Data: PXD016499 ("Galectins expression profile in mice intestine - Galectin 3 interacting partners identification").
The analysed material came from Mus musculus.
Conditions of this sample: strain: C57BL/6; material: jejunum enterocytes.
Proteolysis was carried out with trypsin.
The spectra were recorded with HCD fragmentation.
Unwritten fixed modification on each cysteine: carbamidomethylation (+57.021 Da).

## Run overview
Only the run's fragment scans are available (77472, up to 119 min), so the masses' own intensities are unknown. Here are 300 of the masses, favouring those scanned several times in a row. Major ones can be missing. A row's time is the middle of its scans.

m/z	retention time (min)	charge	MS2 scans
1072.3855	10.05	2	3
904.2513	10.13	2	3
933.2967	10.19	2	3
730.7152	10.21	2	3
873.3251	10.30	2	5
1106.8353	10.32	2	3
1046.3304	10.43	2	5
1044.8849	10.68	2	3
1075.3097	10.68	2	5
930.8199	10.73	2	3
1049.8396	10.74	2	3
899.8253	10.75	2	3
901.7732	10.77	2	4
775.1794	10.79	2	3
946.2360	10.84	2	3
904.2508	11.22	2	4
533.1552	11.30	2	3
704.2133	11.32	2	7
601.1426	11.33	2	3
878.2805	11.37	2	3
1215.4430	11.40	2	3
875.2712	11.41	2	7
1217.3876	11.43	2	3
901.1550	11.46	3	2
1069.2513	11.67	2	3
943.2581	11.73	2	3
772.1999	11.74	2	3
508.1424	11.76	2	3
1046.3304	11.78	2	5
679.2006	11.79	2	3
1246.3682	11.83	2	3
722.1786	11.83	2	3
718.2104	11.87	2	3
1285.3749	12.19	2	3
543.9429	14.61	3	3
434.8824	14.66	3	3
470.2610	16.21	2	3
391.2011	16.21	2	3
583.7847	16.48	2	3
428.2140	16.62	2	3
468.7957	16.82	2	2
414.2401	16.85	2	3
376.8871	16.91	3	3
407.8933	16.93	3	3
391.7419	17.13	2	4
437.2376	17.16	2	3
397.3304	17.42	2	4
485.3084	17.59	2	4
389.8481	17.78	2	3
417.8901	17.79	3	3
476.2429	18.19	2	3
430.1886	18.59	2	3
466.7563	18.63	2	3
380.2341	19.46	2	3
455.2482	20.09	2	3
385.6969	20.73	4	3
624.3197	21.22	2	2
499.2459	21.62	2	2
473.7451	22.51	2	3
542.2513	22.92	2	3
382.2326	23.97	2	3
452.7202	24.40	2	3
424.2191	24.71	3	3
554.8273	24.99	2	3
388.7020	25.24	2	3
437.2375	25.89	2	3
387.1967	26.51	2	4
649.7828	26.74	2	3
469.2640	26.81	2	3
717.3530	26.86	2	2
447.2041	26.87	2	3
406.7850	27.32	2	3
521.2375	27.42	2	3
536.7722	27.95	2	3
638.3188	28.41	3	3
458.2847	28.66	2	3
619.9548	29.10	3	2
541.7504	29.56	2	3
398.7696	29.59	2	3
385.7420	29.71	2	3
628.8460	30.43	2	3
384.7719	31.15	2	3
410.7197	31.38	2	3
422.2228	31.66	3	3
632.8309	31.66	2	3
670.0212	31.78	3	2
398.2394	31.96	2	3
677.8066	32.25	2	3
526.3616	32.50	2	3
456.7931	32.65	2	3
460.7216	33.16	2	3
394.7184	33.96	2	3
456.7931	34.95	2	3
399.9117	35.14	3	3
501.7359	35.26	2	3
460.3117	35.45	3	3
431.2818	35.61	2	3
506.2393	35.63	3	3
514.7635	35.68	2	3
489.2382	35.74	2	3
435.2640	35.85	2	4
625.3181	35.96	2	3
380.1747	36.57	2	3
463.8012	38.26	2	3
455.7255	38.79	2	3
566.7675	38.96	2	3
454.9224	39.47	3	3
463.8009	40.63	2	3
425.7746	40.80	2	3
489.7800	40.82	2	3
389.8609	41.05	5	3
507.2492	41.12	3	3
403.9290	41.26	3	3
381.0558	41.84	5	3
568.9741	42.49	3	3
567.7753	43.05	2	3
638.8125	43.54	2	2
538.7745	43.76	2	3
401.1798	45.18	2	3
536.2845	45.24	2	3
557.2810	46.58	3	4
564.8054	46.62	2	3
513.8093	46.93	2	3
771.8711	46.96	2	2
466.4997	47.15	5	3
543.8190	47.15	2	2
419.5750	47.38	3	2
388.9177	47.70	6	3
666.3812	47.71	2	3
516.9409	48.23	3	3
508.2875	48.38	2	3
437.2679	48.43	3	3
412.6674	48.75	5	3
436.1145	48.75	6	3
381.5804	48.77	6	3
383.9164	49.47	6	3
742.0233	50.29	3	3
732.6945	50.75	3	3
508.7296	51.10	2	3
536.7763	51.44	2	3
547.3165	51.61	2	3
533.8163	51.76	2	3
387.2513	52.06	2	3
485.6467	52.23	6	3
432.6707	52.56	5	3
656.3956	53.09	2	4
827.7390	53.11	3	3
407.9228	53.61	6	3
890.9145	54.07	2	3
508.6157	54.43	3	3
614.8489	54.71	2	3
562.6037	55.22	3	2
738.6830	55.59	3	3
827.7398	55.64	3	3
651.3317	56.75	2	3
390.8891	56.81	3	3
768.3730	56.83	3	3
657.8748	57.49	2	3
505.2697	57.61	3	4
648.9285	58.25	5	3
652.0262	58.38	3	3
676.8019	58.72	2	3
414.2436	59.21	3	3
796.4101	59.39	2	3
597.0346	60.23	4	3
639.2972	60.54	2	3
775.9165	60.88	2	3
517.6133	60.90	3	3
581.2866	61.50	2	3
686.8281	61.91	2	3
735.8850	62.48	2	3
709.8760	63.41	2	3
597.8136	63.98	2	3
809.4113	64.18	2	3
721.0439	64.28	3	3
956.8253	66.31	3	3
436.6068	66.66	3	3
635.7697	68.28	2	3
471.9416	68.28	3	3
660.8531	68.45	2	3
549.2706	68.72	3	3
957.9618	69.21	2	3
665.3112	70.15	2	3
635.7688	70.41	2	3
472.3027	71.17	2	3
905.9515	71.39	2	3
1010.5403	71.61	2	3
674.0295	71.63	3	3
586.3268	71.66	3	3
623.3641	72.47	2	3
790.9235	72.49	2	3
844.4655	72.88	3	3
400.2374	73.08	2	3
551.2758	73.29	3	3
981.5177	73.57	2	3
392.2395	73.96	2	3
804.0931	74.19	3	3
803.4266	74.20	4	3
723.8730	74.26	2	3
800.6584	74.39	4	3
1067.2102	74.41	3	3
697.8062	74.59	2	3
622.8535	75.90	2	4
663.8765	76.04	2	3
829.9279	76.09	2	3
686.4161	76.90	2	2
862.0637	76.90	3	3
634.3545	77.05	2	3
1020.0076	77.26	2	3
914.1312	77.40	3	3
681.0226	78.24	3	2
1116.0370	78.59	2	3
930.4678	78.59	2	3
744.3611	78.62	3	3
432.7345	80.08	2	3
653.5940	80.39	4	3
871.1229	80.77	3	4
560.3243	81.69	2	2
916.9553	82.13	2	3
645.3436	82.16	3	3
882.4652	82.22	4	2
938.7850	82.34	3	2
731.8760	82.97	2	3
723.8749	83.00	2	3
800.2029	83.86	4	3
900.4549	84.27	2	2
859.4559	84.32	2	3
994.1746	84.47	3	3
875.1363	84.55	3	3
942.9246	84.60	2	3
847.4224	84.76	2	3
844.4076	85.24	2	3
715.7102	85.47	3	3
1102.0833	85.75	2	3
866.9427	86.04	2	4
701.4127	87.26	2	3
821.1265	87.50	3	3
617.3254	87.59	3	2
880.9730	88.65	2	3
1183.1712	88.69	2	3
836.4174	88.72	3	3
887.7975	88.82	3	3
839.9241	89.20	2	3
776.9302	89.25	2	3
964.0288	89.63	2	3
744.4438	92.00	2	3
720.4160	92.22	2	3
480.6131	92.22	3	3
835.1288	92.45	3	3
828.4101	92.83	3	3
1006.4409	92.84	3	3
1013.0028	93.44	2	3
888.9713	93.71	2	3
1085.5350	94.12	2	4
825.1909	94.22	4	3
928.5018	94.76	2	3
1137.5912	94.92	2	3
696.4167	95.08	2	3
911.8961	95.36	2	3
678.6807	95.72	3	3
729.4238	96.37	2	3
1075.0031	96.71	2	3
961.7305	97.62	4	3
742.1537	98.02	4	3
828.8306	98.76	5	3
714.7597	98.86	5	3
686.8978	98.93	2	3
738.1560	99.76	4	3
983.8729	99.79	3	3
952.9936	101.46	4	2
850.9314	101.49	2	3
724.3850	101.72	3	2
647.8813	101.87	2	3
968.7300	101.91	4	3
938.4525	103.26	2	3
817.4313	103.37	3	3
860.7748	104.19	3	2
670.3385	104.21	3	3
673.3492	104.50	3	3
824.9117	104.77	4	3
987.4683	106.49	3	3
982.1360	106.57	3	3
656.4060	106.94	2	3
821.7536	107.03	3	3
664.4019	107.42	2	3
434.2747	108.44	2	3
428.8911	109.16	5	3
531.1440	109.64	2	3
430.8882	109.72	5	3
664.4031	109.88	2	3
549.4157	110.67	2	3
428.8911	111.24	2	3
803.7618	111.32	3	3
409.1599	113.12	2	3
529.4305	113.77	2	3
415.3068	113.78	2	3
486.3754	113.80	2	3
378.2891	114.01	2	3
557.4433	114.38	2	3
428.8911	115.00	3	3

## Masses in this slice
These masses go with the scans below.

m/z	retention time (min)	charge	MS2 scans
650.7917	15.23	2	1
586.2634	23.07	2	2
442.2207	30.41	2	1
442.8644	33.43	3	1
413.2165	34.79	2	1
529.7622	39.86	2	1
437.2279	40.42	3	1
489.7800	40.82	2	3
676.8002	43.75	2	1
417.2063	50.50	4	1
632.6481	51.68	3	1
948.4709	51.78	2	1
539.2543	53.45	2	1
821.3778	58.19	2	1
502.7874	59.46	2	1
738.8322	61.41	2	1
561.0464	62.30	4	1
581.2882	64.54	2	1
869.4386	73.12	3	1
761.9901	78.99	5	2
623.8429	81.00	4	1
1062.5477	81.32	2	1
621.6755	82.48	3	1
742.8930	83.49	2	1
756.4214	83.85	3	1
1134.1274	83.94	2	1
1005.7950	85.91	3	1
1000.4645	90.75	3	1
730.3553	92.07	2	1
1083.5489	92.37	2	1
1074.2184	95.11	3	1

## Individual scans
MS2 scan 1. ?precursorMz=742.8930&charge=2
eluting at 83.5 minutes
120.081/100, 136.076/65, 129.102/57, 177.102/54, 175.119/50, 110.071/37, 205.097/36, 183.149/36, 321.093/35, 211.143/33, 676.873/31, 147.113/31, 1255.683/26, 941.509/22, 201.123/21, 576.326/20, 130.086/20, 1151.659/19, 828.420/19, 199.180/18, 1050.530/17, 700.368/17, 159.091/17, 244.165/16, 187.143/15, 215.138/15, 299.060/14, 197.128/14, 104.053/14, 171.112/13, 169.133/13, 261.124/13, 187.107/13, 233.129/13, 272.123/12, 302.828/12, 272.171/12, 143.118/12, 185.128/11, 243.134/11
Proposed sequence: GFEPLIQFAYTAK, almost certain, 99%
Identified fragments:
  147.11 y1
  700.37 y6
  828.42 y7
  941.51 y8
  576.33 y10^2+
  205.10 b2
  129.10 y1-H2O
  130.09 y1-NH3
  201.12 y2-NH3
  177.10 a2
  183.15 int PL-CO
  211.14 int PL
  120.08 immonium F
  136.08 immonium Y

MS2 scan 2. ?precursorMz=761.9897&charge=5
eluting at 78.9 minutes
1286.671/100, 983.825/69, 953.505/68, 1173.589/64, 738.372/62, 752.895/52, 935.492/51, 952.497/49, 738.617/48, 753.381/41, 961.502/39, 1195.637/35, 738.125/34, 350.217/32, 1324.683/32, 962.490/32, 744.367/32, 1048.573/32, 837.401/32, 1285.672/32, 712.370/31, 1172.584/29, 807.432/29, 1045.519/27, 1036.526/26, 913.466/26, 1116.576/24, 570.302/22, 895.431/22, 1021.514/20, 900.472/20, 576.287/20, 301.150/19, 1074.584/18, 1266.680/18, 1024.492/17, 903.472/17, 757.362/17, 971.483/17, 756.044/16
Proposed sequence: ISGWTQALPDMVVSHLFGKEEIHNNVEVVHTYR, about even, 60%
Identified fragments:
  576.29 y4
  903.47 y7
  1116.58 y9
  962.49 y16^2+
  983.83 y25^3+
  1021.51 y26^3+
  744.37 b7
Likely also present: VHLGYPWFFVTR/2 at m/z 761.41, with b3 350.22, b5 570.30, y7 952.50, y9 1172.58, y10 1285.67

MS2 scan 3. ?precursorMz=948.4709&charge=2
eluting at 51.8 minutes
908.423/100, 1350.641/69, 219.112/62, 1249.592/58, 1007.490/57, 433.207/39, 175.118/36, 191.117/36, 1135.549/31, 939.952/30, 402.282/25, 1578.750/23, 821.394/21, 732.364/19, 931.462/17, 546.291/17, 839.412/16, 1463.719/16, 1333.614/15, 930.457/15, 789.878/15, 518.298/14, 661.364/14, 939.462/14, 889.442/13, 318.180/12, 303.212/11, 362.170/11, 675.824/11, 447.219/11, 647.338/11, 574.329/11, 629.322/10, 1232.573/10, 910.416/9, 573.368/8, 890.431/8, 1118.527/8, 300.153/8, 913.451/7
Proposed sequence: AFVDLTNQVSCSGDVKR, almost certain, 99%
Identified fragments:
  175.12 y1
  303.21 y2
  402.28 y3
  574.33 y5
  661.36 y6
  821.39 y7
  908.42 y8
  1007.49 y9
  1135.55 y10
  1249.59 y11
  1350.64 y12
  675.82 y12^2+
  1463.72 y13
  732.36 y13^2+
  1578.75 y14
  789.88 y14^2+
  839.41 y15^2+
  219.11 b2
  318.18 b3
  433.21 b4
  546.29 b5
  647.34 b6
  889.44 b8
  1118.53 y10-NH3
  1232.57 y11-NH3
  1333.61 y12-NH3
  629.32 b6-H2O
  191.12 a2
  518.30 a5
  939.46 parent-H2O^2+
  939.95 parent-NH3^2+
  362.17 int FVD

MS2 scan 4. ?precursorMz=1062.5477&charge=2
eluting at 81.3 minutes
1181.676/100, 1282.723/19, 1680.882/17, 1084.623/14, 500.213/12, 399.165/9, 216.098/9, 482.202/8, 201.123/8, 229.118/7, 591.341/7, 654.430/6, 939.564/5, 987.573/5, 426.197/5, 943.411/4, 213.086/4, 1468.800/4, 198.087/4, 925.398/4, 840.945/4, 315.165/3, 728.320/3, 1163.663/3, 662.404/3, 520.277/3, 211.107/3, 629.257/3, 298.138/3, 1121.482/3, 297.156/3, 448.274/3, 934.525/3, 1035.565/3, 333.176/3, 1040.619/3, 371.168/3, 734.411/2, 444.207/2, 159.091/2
Proposed sequence: EVSQPDWTPPPEVTLSLTK, almost certain, 99%
Identified fragments:
  448.27 y4
  662.40 y6
  987.57 y9
  1084.62 y10
  1181.68 y11
  591.34 y11^2+
  1282.72 y12
  1468.80 y13
  1680.88 y15
  840.95 y15^2+
  229.12 b2
  444.21 b4
  943.41 b8
  1163.66 y11-H2O
  211.11 b2-H2O
  298.14 b3-H2O
  426.20 b4-H2O
  925.40 b8-H2O
  201.12 a2
  198.09 int SQ-H2O
  213.09 int PD
  216.10 int SQ
  297.16 int VSQ-H2O
  315.17 int VSQ
  399.17 int PDW
  500.21 int PDWT
  520.28 int PPPEV
  159.09 immonium W

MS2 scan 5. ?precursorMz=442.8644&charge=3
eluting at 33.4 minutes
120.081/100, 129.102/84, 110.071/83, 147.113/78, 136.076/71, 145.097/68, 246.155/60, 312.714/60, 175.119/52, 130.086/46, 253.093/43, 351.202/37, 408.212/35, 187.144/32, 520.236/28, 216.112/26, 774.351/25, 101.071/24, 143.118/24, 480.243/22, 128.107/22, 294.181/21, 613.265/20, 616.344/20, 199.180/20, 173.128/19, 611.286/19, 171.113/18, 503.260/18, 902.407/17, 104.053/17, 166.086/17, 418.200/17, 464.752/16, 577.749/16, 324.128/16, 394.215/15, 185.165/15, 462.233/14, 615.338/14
Proposed sequence: TADHQYMEGFK, almost certain, 99%
Identified fragments:
  147.11 y1
  294.18 y2
  351.20 y3
  480.24 y4
  611.29 y5
  774.35 y6
  902.41 y7
  520.24 y8^2+
  577.75 y9^2+
  613.27 y10^2+
  129.10 y1-H2O
  130.09 y1-NH3
  462.23 y4-H2O
  145.10 a2
  253.09 int DH
  324.13 int ADH
  101.07 immonium Q
  104.05 immonium M
  110.07 immonium H
  120.08 immonium F
  136.08 immonium Y

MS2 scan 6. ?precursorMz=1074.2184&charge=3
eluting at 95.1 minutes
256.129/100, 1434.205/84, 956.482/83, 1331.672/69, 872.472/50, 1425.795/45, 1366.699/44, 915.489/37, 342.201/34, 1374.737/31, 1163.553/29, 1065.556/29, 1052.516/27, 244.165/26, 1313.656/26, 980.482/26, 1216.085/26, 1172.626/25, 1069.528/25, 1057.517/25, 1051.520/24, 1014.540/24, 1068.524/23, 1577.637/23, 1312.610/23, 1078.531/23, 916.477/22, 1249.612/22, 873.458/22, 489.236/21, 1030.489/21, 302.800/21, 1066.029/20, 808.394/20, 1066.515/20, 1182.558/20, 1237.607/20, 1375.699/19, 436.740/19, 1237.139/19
Proposed sequence: VLEM[+15.9949]PYQGGELSMVILLPKDIEDESTGLK, about even, 60%
Identified fragments:
  1331.67 y12
  1172.63 y22^2+
  1366.70 y25^2+
  342.20 b3
  489.24 b4
  1313.66 y12-H2O

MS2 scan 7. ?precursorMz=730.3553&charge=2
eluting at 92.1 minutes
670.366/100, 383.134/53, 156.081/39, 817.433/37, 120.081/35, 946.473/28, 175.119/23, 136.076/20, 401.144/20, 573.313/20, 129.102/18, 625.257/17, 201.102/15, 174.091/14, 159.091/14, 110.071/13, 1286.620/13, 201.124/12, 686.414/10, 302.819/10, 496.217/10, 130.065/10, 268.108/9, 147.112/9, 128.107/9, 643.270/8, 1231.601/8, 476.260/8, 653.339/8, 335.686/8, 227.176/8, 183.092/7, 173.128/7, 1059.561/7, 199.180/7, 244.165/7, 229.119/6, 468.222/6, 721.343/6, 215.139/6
Proposed sequence: [+42.0106]-WGDIEFPPPFGR, highly likely, 90%
Identified fragments:
  175.12 y1
  476.26 y4
  573.31 y5
  670.37 y6
  335.69 y6^2+
  817.43 y7
  946.47 y8
  1059.56 y9
  1231.60 y11
  401.14 b3
  643.27 b5
  653.34 y6-NH3
  268.11 b2-H2O
  383.13 b3-H2O
  496.22 b4-H2O
  625.26 b5-H2O
  201.10 a1
  721.34 parent-H2O^2+
  201.12 int DI-CO
  229.12 int DI
  120.08 immonium F
  159.09 immonium W

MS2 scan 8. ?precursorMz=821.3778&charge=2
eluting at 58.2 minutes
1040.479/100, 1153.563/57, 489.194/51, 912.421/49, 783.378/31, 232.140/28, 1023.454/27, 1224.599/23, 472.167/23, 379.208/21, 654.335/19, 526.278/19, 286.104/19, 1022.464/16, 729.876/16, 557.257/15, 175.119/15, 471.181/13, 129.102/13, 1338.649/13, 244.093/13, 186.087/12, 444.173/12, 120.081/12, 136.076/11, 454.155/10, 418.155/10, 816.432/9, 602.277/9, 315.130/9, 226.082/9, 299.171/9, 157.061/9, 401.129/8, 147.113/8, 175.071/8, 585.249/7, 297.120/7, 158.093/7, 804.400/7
Proposed sequence: SSENAIQEEQFFGR, almost certain, 99%
Identified fragments:
  175.12 y1
  232.14 y2
  379.21 y3
  526.28 y4
  654.34 y5
  783.38 y6
  912.42 y7
  1040.48 y8
  1153.56 y9
  1224.60 y10
  1338.65 y11
  175.07 b2
  418.16 b4
  489.19 b5
  602.28 b6
  158.09 y1-NH3
  1022.46 y8-H2O
  1023.45 y8-NH3
  157.06 b2-H2O
  286.10 b3-H2O
  401.13 b4-NH3
  471.18 b5-H2O
  472.17 b5-NH3
  585.25 b6-NH3
  186.09 int NA
  226.08 int EN-H2O
  244.09 int EN
  297.12 int ENA-H2O
  299.17 int NAI
  315.13 int ENA
  120.08 immonium F

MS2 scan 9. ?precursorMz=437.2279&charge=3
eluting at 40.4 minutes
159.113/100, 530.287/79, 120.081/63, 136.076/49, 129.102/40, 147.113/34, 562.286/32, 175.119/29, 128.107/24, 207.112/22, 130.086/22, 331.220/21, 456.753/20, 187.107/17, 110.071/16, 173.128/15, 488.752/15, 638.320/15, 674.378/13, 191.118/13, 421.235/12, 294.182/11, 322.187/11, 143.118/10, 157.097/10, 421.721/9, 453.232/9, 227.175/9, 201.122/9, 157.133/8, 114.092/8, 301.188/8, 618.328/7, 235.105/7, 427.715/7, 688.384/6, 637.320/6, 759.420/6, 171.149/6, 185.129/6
Proposed sequence: SVFAM[+15.9949]ALQDRR, almost certain, 99%
Identified fragments:
  175.12 y1
  331.22 y2
  453.23 y7^2+
  488.75 y8^2+
  562.29 y9^2+
  187.11 b2
  421.24 y7-CH4SO^2+
  456.75 y8-CH4SO^2+
  530.29 y9-CH4SO^2+
  159.11 a2
  120.08 immonium F

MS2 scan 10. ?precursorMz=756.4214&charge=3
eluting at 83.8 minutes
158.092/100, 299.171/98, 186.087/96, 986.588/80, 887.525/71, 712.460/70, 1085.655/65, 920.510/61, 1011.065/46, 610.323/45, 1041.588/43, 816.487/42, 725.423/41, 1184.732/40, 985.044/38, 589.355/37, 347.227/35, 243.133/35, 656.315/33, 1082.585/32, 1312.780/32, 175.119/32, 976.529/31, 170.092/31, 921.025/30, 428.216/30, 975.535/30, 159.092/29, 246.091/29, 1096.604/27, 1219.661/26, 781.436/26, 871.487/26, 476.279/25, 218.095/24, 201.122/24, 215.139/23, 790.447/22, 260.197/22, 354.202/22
Proposed sequence: NALEVYQHQVVVANILESIK, almost certain, 99%
Identified fragments:
  260.20 y2
  347.23 y3
  476.28 y4
  589.36 y5
  816.49 y7
  887.53 y8
  986.59 y9
  1085.66 y10
  1184.73 y11
  1312.78 y12
  725.42 y13^2+
  920.51 y16^2+
  985.04 y17^2+
  1041.59 y18^2+
  186.09 b2
  299.17 b3
  428.22 b4
  976.53 y17-NH3^2+
  158.09 a2
  201.12 int SI
  215.14 int LE-CO
  243.13 int LE

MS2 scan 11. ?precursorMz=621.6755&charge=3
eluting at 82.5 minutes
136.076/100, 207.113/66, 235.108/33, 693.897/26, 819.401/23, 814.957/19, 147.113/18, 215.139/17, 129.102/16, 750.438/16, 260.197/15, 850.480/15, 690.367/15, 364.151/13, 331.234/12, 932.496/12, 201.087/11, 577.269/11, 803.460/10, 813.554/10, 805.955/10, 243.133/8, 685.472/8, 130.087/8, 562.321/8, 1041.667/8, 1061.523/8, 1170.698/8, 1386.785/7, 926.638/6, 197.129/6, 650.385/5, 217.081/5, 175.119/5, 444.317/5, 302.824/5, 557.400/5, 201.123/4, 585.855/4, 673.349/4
Proposed sequence: YAELSEEDLKQLLALK, almost certain, 99%
Identified fragments:
  147.11 y1
  260.20 y2
  331.23 y3
  444.32 y4
  557.40 y5
  813.55 y7
  926.64 y8
  1041.67 y9
  1170.70 y10
  585.86 y10^2+
  650.39 y11^2+
  1386.79 y12
  693.90 y12^2+
  750.44 y13^2+
  814.96 y14^2+
  850.48 y15^2+
  235.11 b2
  364.15 b3
  129.10 y1-H2O
  130.09 y1-NH3
  805.96 y14-H2O^2+
  207.11 a2
  201.09 int AE
  201.12 int LS
  215.14 int EL-CO
  217.08 int SE
  243.13 int EL
  136.08 immonium Y

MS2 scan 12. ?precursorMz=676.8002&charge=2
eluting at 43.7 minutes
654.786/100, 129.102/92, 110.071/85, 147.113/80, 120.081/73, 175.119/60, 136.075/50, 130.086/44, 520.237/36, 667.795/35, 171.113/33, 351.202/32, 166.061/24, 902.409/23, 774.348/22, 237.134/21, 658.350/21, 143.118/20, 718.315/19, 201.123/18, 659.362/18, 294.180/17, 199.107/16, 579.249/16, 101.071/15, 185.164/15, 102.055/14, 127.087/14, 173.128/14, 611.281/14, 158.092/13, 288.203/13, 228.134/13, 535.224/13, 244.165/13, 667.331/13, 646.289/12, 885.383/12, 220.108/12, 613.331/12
Relative to scan 5, this peptide measures about 26.01 Da heavier. The peaks in common include that scan's y1, y2, y3, y5, y6, y7 and y8^2+.
Proposed sequence: [+26.0157]-TADHQYMEGFK, more likely than not, 80%
Identified fragments:
  147.11 y1
  294.18 y2
  351.20 y3
  611.28 y5
  774.35 y6
  902.41 y7
  520.24 y8^2+
  199.11 b2
  579.25 b5
  129.10 y1-H2O
  130.09 y1-NH3
  885.38 y7-NH3
  171.11 a2
  667.80 parent-H2O^2+
  101.07 immonium Q
  102.06 immonium E
  110.07 immonium H
  120.08 immonium F
  136.08 immonium Y

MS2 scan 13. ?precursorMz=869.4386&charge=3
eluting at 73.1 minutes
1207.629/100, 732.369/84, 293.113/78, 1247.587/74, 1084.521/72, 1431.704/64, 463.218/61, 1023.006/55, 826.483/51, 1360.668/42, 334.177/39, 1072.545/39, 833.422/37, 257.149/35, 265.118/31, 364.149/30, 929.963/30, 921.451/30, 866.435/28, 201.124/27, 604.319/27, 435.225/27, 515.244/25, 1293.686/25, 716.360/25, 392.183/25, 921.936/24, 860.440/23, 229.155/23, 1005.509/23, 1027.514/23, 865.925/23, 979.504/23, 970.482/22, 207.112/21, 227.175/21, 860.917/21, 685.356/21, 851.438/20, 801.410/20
Proposed sequence: VAYEVSVQEAVALYGGHTPAGMQTK, almost certain, 99%
Identified fragments:
  732.37 y7
  833.42 y8
  970.48 y9
  1027.51 y10
  1084.52 y11
  1247.59 y12
  1360.67 y13
  1431.70 y14
  716.36 y14^2+
  801.41 y16^2+
  865.93 y17^2+
  929.96 y18^2+
  979.50 y19^2+
  1023.01 y20^2+
  1072.55 y21^2+
  334.18 b3
  463.22 b4
  1005.51 b9
  921.45 y18-NH3^2+
  435.23 a4
  265.12 int YE-CO
  293.11 int YE
  364.15 int AYE
  392.18 int YEV

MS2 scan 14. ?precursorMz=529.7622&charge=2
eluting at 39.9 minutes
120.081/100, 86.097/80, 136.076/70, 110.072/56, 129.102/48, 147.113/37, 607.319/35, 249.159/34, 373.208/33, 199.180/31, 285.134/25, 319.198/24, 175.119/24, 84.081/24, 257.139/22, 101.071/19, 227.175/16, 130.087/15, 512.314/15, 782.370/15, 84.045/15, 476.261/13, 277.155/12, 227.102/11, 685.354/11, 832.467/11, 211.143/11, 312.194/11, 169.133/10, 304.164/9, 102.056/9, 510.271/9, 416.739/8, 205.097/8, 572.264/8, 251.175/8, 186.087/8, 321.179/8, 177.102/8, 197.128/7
Proposed sequence: IYAAGFDSSK, highly likely, 90%
Identified fragments:
  147.11 y1
  321.18 y3
  782.37 y8
  277.16 b2
  129.10 y1-H2O
  130.09 y1-NH3
  249.16 a2
  177.10 int GF-CO
  205.10 int GF
  84.08 immonium K-NH3
  86.10 immonium L/I
  120.08 immonium F
  136.08 immonium Y

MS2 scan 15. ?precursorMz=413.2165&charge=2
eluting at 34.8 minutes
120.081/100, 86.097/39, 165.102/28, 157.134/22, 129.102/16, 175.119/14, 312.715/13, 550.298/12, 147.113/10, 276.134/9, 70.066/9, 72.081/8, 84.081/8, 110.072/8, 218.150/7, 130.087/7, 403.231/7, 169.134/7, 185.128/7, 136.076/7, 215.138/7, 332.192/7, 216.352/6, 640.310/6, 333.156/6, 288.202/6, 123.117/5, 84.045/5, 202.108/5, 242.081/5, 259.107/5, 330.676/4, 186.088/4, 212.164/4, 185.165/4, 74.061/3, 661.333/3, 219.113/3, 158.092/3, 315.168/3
Proposed sequence: FQFANAK, almost certain, 99%
Identified fragments:
  147.11 y1
  218.15 y2
  332.19 y3
  403.23 y4
  550.30 y5
  276.13 b2
  129.10 y1-H2O
  130.09 y1-NH3
  315.17 y3-NH3
  661.33 y6-NH3
  259.11 b2-NH3
  333.16 int FAN
  84.05 immonium Q-NH3
  84.08 immonium K-NH3
  120.08 immonium F

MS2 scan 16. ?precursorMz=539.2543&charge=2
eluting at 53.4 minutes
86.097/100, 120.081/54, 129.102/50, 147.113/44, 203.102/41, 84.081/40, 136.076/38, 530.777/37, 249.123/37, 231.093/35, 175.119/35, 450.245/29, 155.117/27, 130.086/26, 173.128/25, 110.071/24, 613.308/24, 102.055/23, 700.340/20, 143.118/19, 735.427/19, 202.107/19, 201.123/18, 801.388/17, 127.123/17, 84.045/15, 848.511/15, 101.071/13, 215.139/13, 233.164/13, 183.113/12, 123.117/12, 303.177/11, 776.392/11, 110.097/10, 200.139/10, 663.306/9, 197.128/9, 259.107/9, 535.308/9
Proposed sequence: EFTSYFQR, almost certain, 99%
Identified fragments:
  175.12 y1
  303.18 y2
  450.25 y3
  613.31 y4
  700.34 y5
  801.39 y6
  259.11 b2-H2O
  102.06 a1
  249.12 a2
  84.05 immonium E-H2O
  101.07 immonium Q
  120.08 immonium F
  136.08 immonium Y

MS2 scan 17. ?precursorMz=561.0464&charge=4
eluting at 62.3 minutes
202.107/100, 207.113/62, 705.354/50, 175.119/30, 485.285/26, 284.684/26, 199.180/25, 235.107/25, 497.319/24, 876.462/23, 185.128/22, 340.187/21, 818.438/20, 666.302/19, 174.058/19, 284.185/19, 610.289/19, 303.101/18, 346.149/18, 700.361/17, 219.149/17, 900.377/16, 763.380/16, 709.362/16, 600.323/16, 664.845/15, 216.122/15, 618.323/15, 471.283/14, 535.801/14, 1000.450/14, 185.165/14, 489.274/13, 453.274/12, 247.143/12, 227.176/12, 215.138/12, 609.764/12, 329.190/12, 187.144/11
Proposed sequence: [+42.0106]-LTTIIEEAEETQESKPKPR, less likely, 30%
Identified fragments:
  175.12 y1
  497.32 y4
  535.80 y9^2+
  600.32 y10^2+
  664.85 y11^2+
  700.36 y12^2+
  471.28 b4
  340.19 b3-H2O
  453.27 b4-H2O

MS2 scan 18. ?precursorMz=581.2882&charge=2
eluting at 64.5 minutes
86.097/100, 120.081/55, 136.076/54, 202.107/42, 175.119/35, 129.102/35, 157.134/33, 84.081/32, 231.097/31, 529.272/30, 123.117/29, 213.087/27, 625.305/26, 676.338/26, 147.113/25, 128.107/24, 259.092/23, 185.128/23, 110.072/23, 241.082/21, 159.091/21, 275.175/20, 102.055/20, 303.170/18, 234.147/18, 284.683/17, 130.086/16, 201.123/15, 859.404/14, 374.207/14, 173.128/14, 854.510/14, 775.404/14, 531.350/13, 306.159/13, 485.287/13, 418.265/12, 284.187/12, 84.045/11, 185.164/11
Proposed sequence: WFALDPQER, highly likely, 90%
Identified fragments:
  175.12 y1
  529.27 y4
  306.16 a2
  84.05 immonium E-H2O
  86.10 immonium L/I
  102.06 immonium E
  120.08 immonium F
  159.09 immonium W

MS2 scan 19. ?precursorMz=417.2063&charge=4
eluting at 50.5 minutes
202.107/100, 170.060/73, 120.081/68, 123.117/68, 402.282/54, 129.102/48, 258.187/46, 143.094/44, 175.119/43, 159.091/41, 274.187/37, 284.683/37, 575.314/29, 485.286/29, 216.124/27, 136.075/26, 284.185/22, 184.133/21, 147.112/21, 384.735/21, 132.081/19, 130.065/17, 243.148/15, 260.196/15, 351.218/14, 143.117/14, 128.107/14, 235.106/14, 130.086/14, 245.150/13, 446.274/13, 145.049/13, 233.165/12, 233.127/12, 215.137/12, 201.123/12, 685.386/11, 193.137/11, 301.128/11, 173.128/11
Proposed sequence: WFDYHTGEDIKVR, highly likely, 90%
Identified fragments:
  175.12 y1
  274.19 y2
  402.28 y3
  258.19 y4^2+
  120.08 immonium F
  136.08 immonium Y
  159.09 immonium W

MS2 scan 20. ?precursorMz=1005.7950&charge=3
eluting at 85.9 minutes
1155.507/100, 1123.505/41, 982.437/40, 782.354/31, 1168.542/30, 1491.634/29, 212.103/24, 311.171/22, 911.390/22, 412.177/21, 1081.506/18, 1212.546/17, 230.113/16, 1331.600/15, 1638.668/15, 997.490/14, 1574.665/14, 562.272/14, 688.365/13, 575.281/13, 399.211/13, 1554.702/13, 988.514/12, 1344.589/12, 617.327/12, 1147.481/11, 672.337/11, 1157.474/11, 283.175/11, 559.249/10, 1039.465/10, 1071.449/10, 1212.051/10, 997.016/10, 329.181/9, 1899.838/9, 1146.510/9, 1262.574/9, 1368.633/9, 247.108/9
Proposed sequence: AASVYTLPAGADFLM[+15.9949]CYSVAEGYYSHR, almost certain, 99%
Identified fragments:
  399.21 y3
  562.27 y4
  782.35 y6
  911.39 y7
  982.44 y8
  1081.51 y9
  1168.54 y10
  1331.60 y11
  1491.63 y12
  1638.67 y13
  1071.45 y18^2+
  1155.51 y20^2+
  1212.05 y21^2+
  1262.57 y22^2+
  230.11 b3
  329.18 b4
  1574.67 y13-CH4SO
  1123.51 y20-CH4SO^2+
  1146.51 y20-H2O^2+
  212.10 b3-H2O
  311.17 b4-H2O
  575.28 b6-H2O
  688.37 b7-H2O
  559.25 int PAGADF
  1212.55 y21^2+ M+1

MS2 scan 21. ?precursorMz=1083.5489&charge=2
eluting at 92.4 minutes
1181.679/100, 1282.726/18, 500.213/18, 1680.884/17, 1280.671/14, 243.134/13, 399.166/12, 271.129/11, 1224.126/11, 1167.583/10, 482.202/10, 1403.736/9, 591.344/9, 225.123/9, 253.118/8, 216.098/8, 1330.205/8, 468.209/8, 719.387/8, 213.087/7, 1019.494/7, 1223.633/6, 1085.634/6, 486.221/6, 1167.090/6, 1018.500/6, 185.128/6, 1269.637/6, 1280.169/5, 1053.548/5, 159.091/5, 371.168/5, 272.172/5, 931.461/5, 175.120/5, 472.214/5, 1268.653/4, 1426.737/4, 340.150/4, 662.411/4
Proposed sequence: [+42.0106]-EVSQPDWTPPPEVTLSLTK, less likely, 35%
Identified fragments:
  662.41 y6
  1181.68 y11
  591.34 y11^2+
  1282.73 y12
  1680.88 y15
  271.13 b2
  486.22 b4
  253.12 b2-H2O
  340.15 b3-H2O
  468.21 b4-H2O
  243.13 a2
  213.09 int PD
  216.10 int SQ
  399.17 int PDW
  500.21 int PDWT
  159.09 immonium W

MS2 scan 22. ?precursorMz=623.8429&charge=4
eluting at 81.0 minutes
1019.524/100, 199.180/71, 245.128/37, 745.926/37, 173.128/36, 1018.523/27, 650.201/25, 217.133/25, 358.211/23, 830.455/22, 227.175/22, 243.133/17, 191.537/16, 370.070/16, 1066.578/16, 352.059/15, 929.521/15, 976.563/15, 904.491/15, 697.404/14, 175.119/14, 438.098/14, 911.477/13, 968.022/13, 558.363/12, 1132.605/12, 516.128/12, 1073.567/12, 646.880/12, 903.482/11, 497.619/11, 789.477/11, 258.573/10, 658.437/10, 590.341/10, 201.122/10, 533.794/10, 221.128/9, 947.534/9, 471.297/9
Proposed sequence: SLPFIIGCNPTILHVHELYIR, almost certain, 99%
Identified fragments:
  175.12 y1
  830.46 y6
  929.52 y7
  1066.58 y8
  533.79 y8^2+
  590.34 y9^2+
  646.88 y10^2+
  697.40 y11^2+
  745.93 y12^2+
  497.62 y12^3+
  911.48 y15^2+
  968.02 y16^2+
  201.12 b2
  173.13 a2
  358.21 int LPF
  471.30 int LPFI

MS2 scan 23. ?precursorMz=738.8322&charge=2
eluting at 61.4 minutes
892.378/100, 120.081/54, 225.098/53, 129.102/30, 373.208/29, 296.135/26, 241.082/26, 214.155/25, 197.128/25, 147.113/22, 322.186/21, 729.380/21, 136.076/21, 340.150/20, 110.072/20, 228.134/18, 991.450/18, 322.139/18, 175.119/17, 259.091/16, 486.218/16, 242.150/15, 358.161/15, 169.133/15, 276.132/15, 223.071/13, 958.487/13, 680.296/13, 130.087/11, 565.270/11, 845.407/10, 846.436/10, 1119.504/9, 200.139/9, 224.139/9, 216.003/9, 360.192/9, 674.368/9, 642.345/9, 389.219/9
Proposed sequence: [+42.0106]-ESVQVPDDQDFR, highly likely, 90%
Identified fragments:
  175.12 y1
  322.19 y2
  565.27 y4
  680.30 y5
  892.38 y7
  991.45 y8
  1119.50 y9
  259.09 b2
  358.16 b3
  486.22 b4
  241.08 b2-H2O
  340.15 b3-H2O
  169.13 int VP-CO
  197.13 int VP
  200.14 int VQ-CO
  228.13 int VQ
  120.08 immonium F

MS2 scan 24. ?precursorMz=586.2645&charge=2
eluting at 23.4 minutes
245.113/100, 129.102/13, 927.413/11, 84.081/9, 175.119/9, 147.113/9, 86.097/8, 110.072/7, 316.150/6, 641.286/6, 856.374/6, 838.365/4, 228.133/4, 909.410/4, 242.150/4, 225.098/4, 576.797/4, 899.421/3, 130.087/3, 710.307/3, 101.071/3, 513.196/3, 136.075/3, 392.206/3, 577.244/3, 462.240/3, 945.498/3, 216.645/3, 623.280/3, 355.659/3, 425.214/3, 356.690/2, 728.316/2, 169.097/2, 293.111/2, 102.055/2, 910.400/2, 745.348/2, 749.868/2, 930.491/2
Proposed sequence: HSLSSESQAPE, almost certain, 99%
Identified fragments:
  245.11 y2
  316.15 y3
  225.10 b2
  425.21 b4
  641.29 b6
  728.32 b7
  856.37 b8
  927.41 b9
  623.28 b6-H2O
  710.31 b7-H2O
  355.66 b7-H2O^2+
  838.37 b8-H2O
  909.41 b9-H2O
  910.40 b9-NH3
  899.42 a9
  169.10 int AP
  86.10 immonium L/I
  101.07 immonium Q
  102.06 immonium E
  110.07 immonium H

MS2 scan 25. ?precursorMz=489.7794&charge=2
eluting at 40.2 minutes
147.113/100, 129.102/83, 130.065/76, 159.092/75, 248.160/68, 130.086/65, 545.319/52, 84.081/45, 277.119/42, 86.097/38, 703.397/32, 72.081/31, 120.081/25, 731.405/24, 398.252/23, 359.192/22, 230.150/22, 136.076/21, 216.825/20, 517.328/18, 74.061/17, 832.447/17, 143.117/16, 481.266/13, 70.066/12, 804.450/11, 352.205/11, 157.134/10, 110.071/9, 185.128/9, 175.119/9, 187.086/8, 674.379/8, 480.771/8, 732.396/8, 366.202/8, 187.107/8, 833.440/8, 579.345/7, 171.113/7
Proposed sequence: RLQFWTK, almost certain, 99%
Identified fragments:
  147.11 y1
  248.16 y2
  398.25 b3
  545.32 b4
  731.41 b5
  366.20 b5^2+
  832.45 b6
  129.10 y1-H2O
  130.09 y1-NH3
  230.15 y2-H2O
  517.33 a4
  804.45 a6
  480.77 parent-H2O^2+
  481.27 parent-NH3^2+
  74.06 immonium T
  84.08 immonium K-NH3
  86.10 immonium L/I
  120.08 immonium F
  159.09 immonium W

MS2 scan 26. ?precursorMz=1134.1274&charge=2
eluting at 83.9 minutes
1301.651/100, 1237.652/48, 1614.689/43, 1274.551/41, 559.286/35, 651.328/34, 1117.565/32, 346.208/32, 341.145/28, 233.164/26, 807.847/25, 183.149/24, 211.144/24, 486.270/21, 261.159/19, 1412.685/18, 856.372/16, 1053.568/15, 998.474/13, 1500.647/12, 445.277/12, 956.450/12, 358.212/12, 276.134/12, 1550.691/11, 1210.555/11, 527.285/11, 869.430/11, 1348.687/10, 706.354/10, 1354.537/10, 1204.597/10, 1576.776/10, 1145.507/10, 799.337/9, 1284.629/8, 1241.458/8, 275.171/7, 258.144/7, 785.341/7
Proposed sequence: NALEVYQHQVVVANILESIK, about even, 60%
Identified fragments:
  527.29 b5
Likely also present: FILDGWHEM[+15.9949]EPENPLFQPSPSM[+15.9949]NNLVAQK/3 at m/z 1134.21, with b2 261.16, y2 275.17, y3 346.21, y4 445.28, b7 869.43, b8 998.47, y10 1117.57, b9 1145.51, y11 1204.60, b10 1274.55, y12 1301.65, b12 1500.65, y14 1576.78, b13 1614.69

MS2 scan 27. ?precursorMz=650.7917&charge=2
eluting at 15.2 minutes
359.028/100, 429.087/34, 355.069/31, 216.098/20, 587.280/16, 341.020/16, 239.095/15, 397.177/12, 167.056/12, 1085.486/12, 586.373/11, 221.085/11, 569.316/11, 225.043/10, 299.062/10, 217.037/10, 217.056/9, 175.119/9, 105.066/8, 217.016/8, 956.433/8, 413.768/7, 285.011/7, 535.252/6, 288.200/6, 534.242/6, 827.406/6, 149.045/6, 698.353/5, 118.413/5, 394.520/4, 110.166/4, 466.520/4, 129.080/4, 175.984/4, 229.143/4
Proposed sequence: SQEEEEHKER, almost certain, 99%
Identified fragments:
  175.12 y1
  569.32 y4
  698.35 y5
  827.41 y6
  1085.49 y8
  216.10 b2
  534.24 y8-H2O^2+

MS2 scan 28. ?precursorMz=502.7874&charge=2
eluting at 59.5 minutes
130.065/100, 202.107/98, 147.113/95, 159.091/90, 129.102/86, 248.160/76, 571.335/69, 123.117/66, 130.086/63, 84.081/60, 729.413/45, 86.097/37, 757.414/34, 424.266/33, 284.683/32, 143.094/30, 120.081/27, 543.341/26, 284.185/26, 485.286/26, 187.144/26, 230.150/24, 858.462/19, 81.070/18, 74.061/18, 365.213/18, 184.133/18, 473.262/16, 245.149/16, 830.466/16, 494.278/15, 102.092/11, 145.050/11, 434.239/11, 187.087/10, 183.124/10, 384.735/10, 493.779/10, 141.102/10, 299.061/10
Against scan 25, the neutral mass is about 26.02 Da heavier. The peaks in common include scan 25's y1 and y2. Moved by the same mass: that scan's b3 to 424.27, b4 to 571.34, b5 to 757.41, b6 to 858.46.
Proposed sequence: [+26.0157]-RLQFWTK, more likely than not, 80%
Identified fragments:
  147.11 y1
  248.16 y2
  434.24 y3
  183.12 b1
  424.27 b3
  571.34 b4
  757.41 b5
  858.46 b6
  129.10 y1-H2O
  130.09 y1-NH3
  230.15 y2-H2O
  543.34 a4
  830.47 a6
  493.78 parent-H2O^2+
  494.28 parent-NH3^2+
  74.06 immonium T
  84.08 immonium K-NH3
  86.10 immonium L/I
  120.08 immonium F
  159.09 immonium W

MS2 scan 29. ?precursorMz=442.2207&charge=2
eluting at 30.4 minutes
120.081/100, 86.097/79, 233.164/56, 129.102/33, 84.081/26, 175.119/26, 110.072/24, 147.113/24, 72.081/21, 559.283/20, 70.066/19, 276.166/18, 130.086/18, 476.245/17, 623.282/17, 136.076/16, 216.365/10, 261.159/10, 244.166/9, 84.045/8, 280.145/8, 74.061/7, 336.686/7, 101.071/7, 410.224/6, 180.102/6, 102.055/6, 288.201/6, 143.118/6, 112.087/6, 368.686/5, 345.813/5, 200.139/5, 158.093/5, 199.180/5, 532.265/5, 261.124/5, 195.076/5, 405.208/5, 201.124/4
Proposed sequence: FLM[+15.9949]AETR, almost certain, 99%
Identified fragments:
  175.12 y1
  276.17 y2
  405.21 y3
  476.25 y4
  623.28 y5
  368.69 y6^2+
  261.16 b2
  158.09 y1-NH3
  559.28 y5-CH4SO
  336.69 y6-CH4SO^2+
  233.16 a2
  410.22 parent-CH4SO^2+
  261.12 int LM[+15.9949]
  74.06 immonium T
  84.05 immonium E-H2O
  86.10 immonium L/I
  102.06 immonium E
  112.09 immonium R-NH3
  120.08 immonium F

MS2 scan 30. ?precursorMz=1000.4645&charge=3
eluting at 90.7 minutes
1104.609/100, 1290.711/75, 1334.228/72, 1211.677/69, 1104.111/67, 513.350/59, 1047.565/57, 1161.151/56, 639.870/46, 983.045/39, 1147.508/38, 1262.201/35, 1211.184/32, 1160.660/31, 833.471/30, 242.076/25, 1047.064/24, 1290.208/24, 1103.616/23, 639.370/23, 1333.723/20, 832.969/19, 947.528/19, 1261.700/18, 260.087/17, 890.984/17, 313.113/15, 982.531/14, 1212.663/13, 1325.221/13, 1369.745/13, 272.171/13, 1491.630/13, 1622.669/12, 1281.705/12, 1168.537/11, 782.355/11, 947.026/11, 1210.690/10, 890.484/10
Compared with scan 20, the neutral mass is about 15.99 Da lighter. Shared peaks include scan 20's y6, y10 and y12. Moved by the same mass, divided by the ion's charge: scan 20's y13 to 1622.67, y20^2+ to 1147.51.
Proposed sequence: AASVYTLPAGADFLMCYSVAEGYYSHR, about even, 60%
Identified fragments:
  782.36 y6
  1168.54 y10
  1491.63 y12
  1622.67 y13
  1147.51 y20^2+

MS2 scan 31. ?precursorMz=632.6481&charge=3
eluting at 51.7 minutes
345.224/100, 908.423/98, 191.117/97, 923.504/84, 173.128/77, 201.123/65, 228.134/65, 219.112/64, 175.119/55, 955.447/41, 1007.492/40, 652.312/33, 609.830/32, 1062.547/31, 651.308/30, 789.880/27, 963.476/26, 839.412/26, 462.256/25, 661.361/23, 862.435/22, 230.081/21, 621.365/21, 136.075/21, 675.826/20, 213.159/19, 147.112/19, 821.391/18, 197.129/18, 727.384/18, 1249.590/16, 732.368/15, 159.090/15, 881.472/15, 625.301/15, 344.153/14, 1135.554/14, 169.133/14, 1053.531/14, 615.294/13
The same neutral mass as scan 3, in a different charge state and at about the same time. The peaks in common include scan 3's y8, y9, y10, y11, y12^2+, y13^2+, y14^2+ and y15^2+.
Proposed sequence: AFVDLTNQVSCSGDVKR, almost certain, 99%
Identified fragments:
  175.12 y1
  661.36 y6
  821.39 y7
  908.42 y8
  1007.49 y9
  1135.55 y10
  1249.59 y11
  625.30 y11^2+
  675.83 y12^2+
  732.37 y13^2+
  789.88 y14^2+
  839.41 y15^2+
  219.11 b2
  191.12 a2
  344.15 int TNQ

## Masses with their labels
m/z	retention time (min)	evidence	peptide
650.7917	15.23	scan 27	SQEEEEHKER
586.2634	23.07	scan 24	HSLSSESQAPE
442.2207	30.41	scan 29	FLM[+15.9949]AETR
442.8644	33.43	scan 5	TADHQYMEGFK
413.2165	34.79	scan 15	FQFANAK
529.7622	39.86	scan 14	IYAAGFDSSK
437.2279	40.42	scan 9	SVFAM[+15.9949]ALQDRR
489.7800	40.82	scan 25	RLQFWTK
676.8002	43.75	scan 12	[+26.0157]-TADHQYMEGFK (uncertain)
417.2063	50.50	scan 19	WFDYHTGEDIKVR
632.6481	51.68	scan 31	AFVDLTNQVSCSGDVKR
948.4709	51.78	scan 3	AFVDLTNQVSCSGDVKR
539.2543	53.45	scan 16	EFTSYFQR
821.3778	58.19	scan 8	SSENAIQEEQFFGR
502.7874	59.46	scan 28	[+26.0157]-RLQFWTK (uncertain)
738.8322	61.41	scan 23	[+42.0106]-ESVQVPDDQDFR
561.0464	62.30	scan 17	[+42.0106]-LTTIIEEAEETQESKPKPR (only a guess)
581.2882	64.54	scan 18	WFALDPQER
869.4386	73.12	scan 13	VAYEVSVQEAVALYGGHTPAGMQTK
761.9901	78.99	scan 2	ISGWTQALPDMVVSHLFGKEEIHNNVEVVHTYR (uncertain)
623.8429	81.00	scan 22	SLPFIIGCNPTILHVHELYIR
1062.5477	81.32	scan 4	EVSQPDWTPPPEVTLSLTK
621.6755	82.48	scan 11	YAELSEEDLKQLLALK
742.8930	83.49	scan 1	GFEPLIQFAYTAK
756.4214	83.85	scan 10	NALEVYQHQVVVANILESIK
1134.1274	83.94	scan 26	NALEVYQHQVVVANILESIK (uncertain)
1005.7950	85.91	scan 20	AASVYTLPAGADFLM[+15.9949]CYSVAEGYYSHR
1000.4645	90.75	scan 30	AASVYTLPAGADFLMCYSVAEGYYSHR (uncertain)
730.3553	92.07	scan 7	[+42.0106]-WGDIEFPPPFGR
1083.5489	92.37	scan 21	[+42.0106]-EVSQPDWTPPPEVTLSLTK (only a guess)
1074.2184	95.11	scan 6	VLEM[+15.9949]PYQGGELSMVILLPKDIEDESTGLK (uncertain)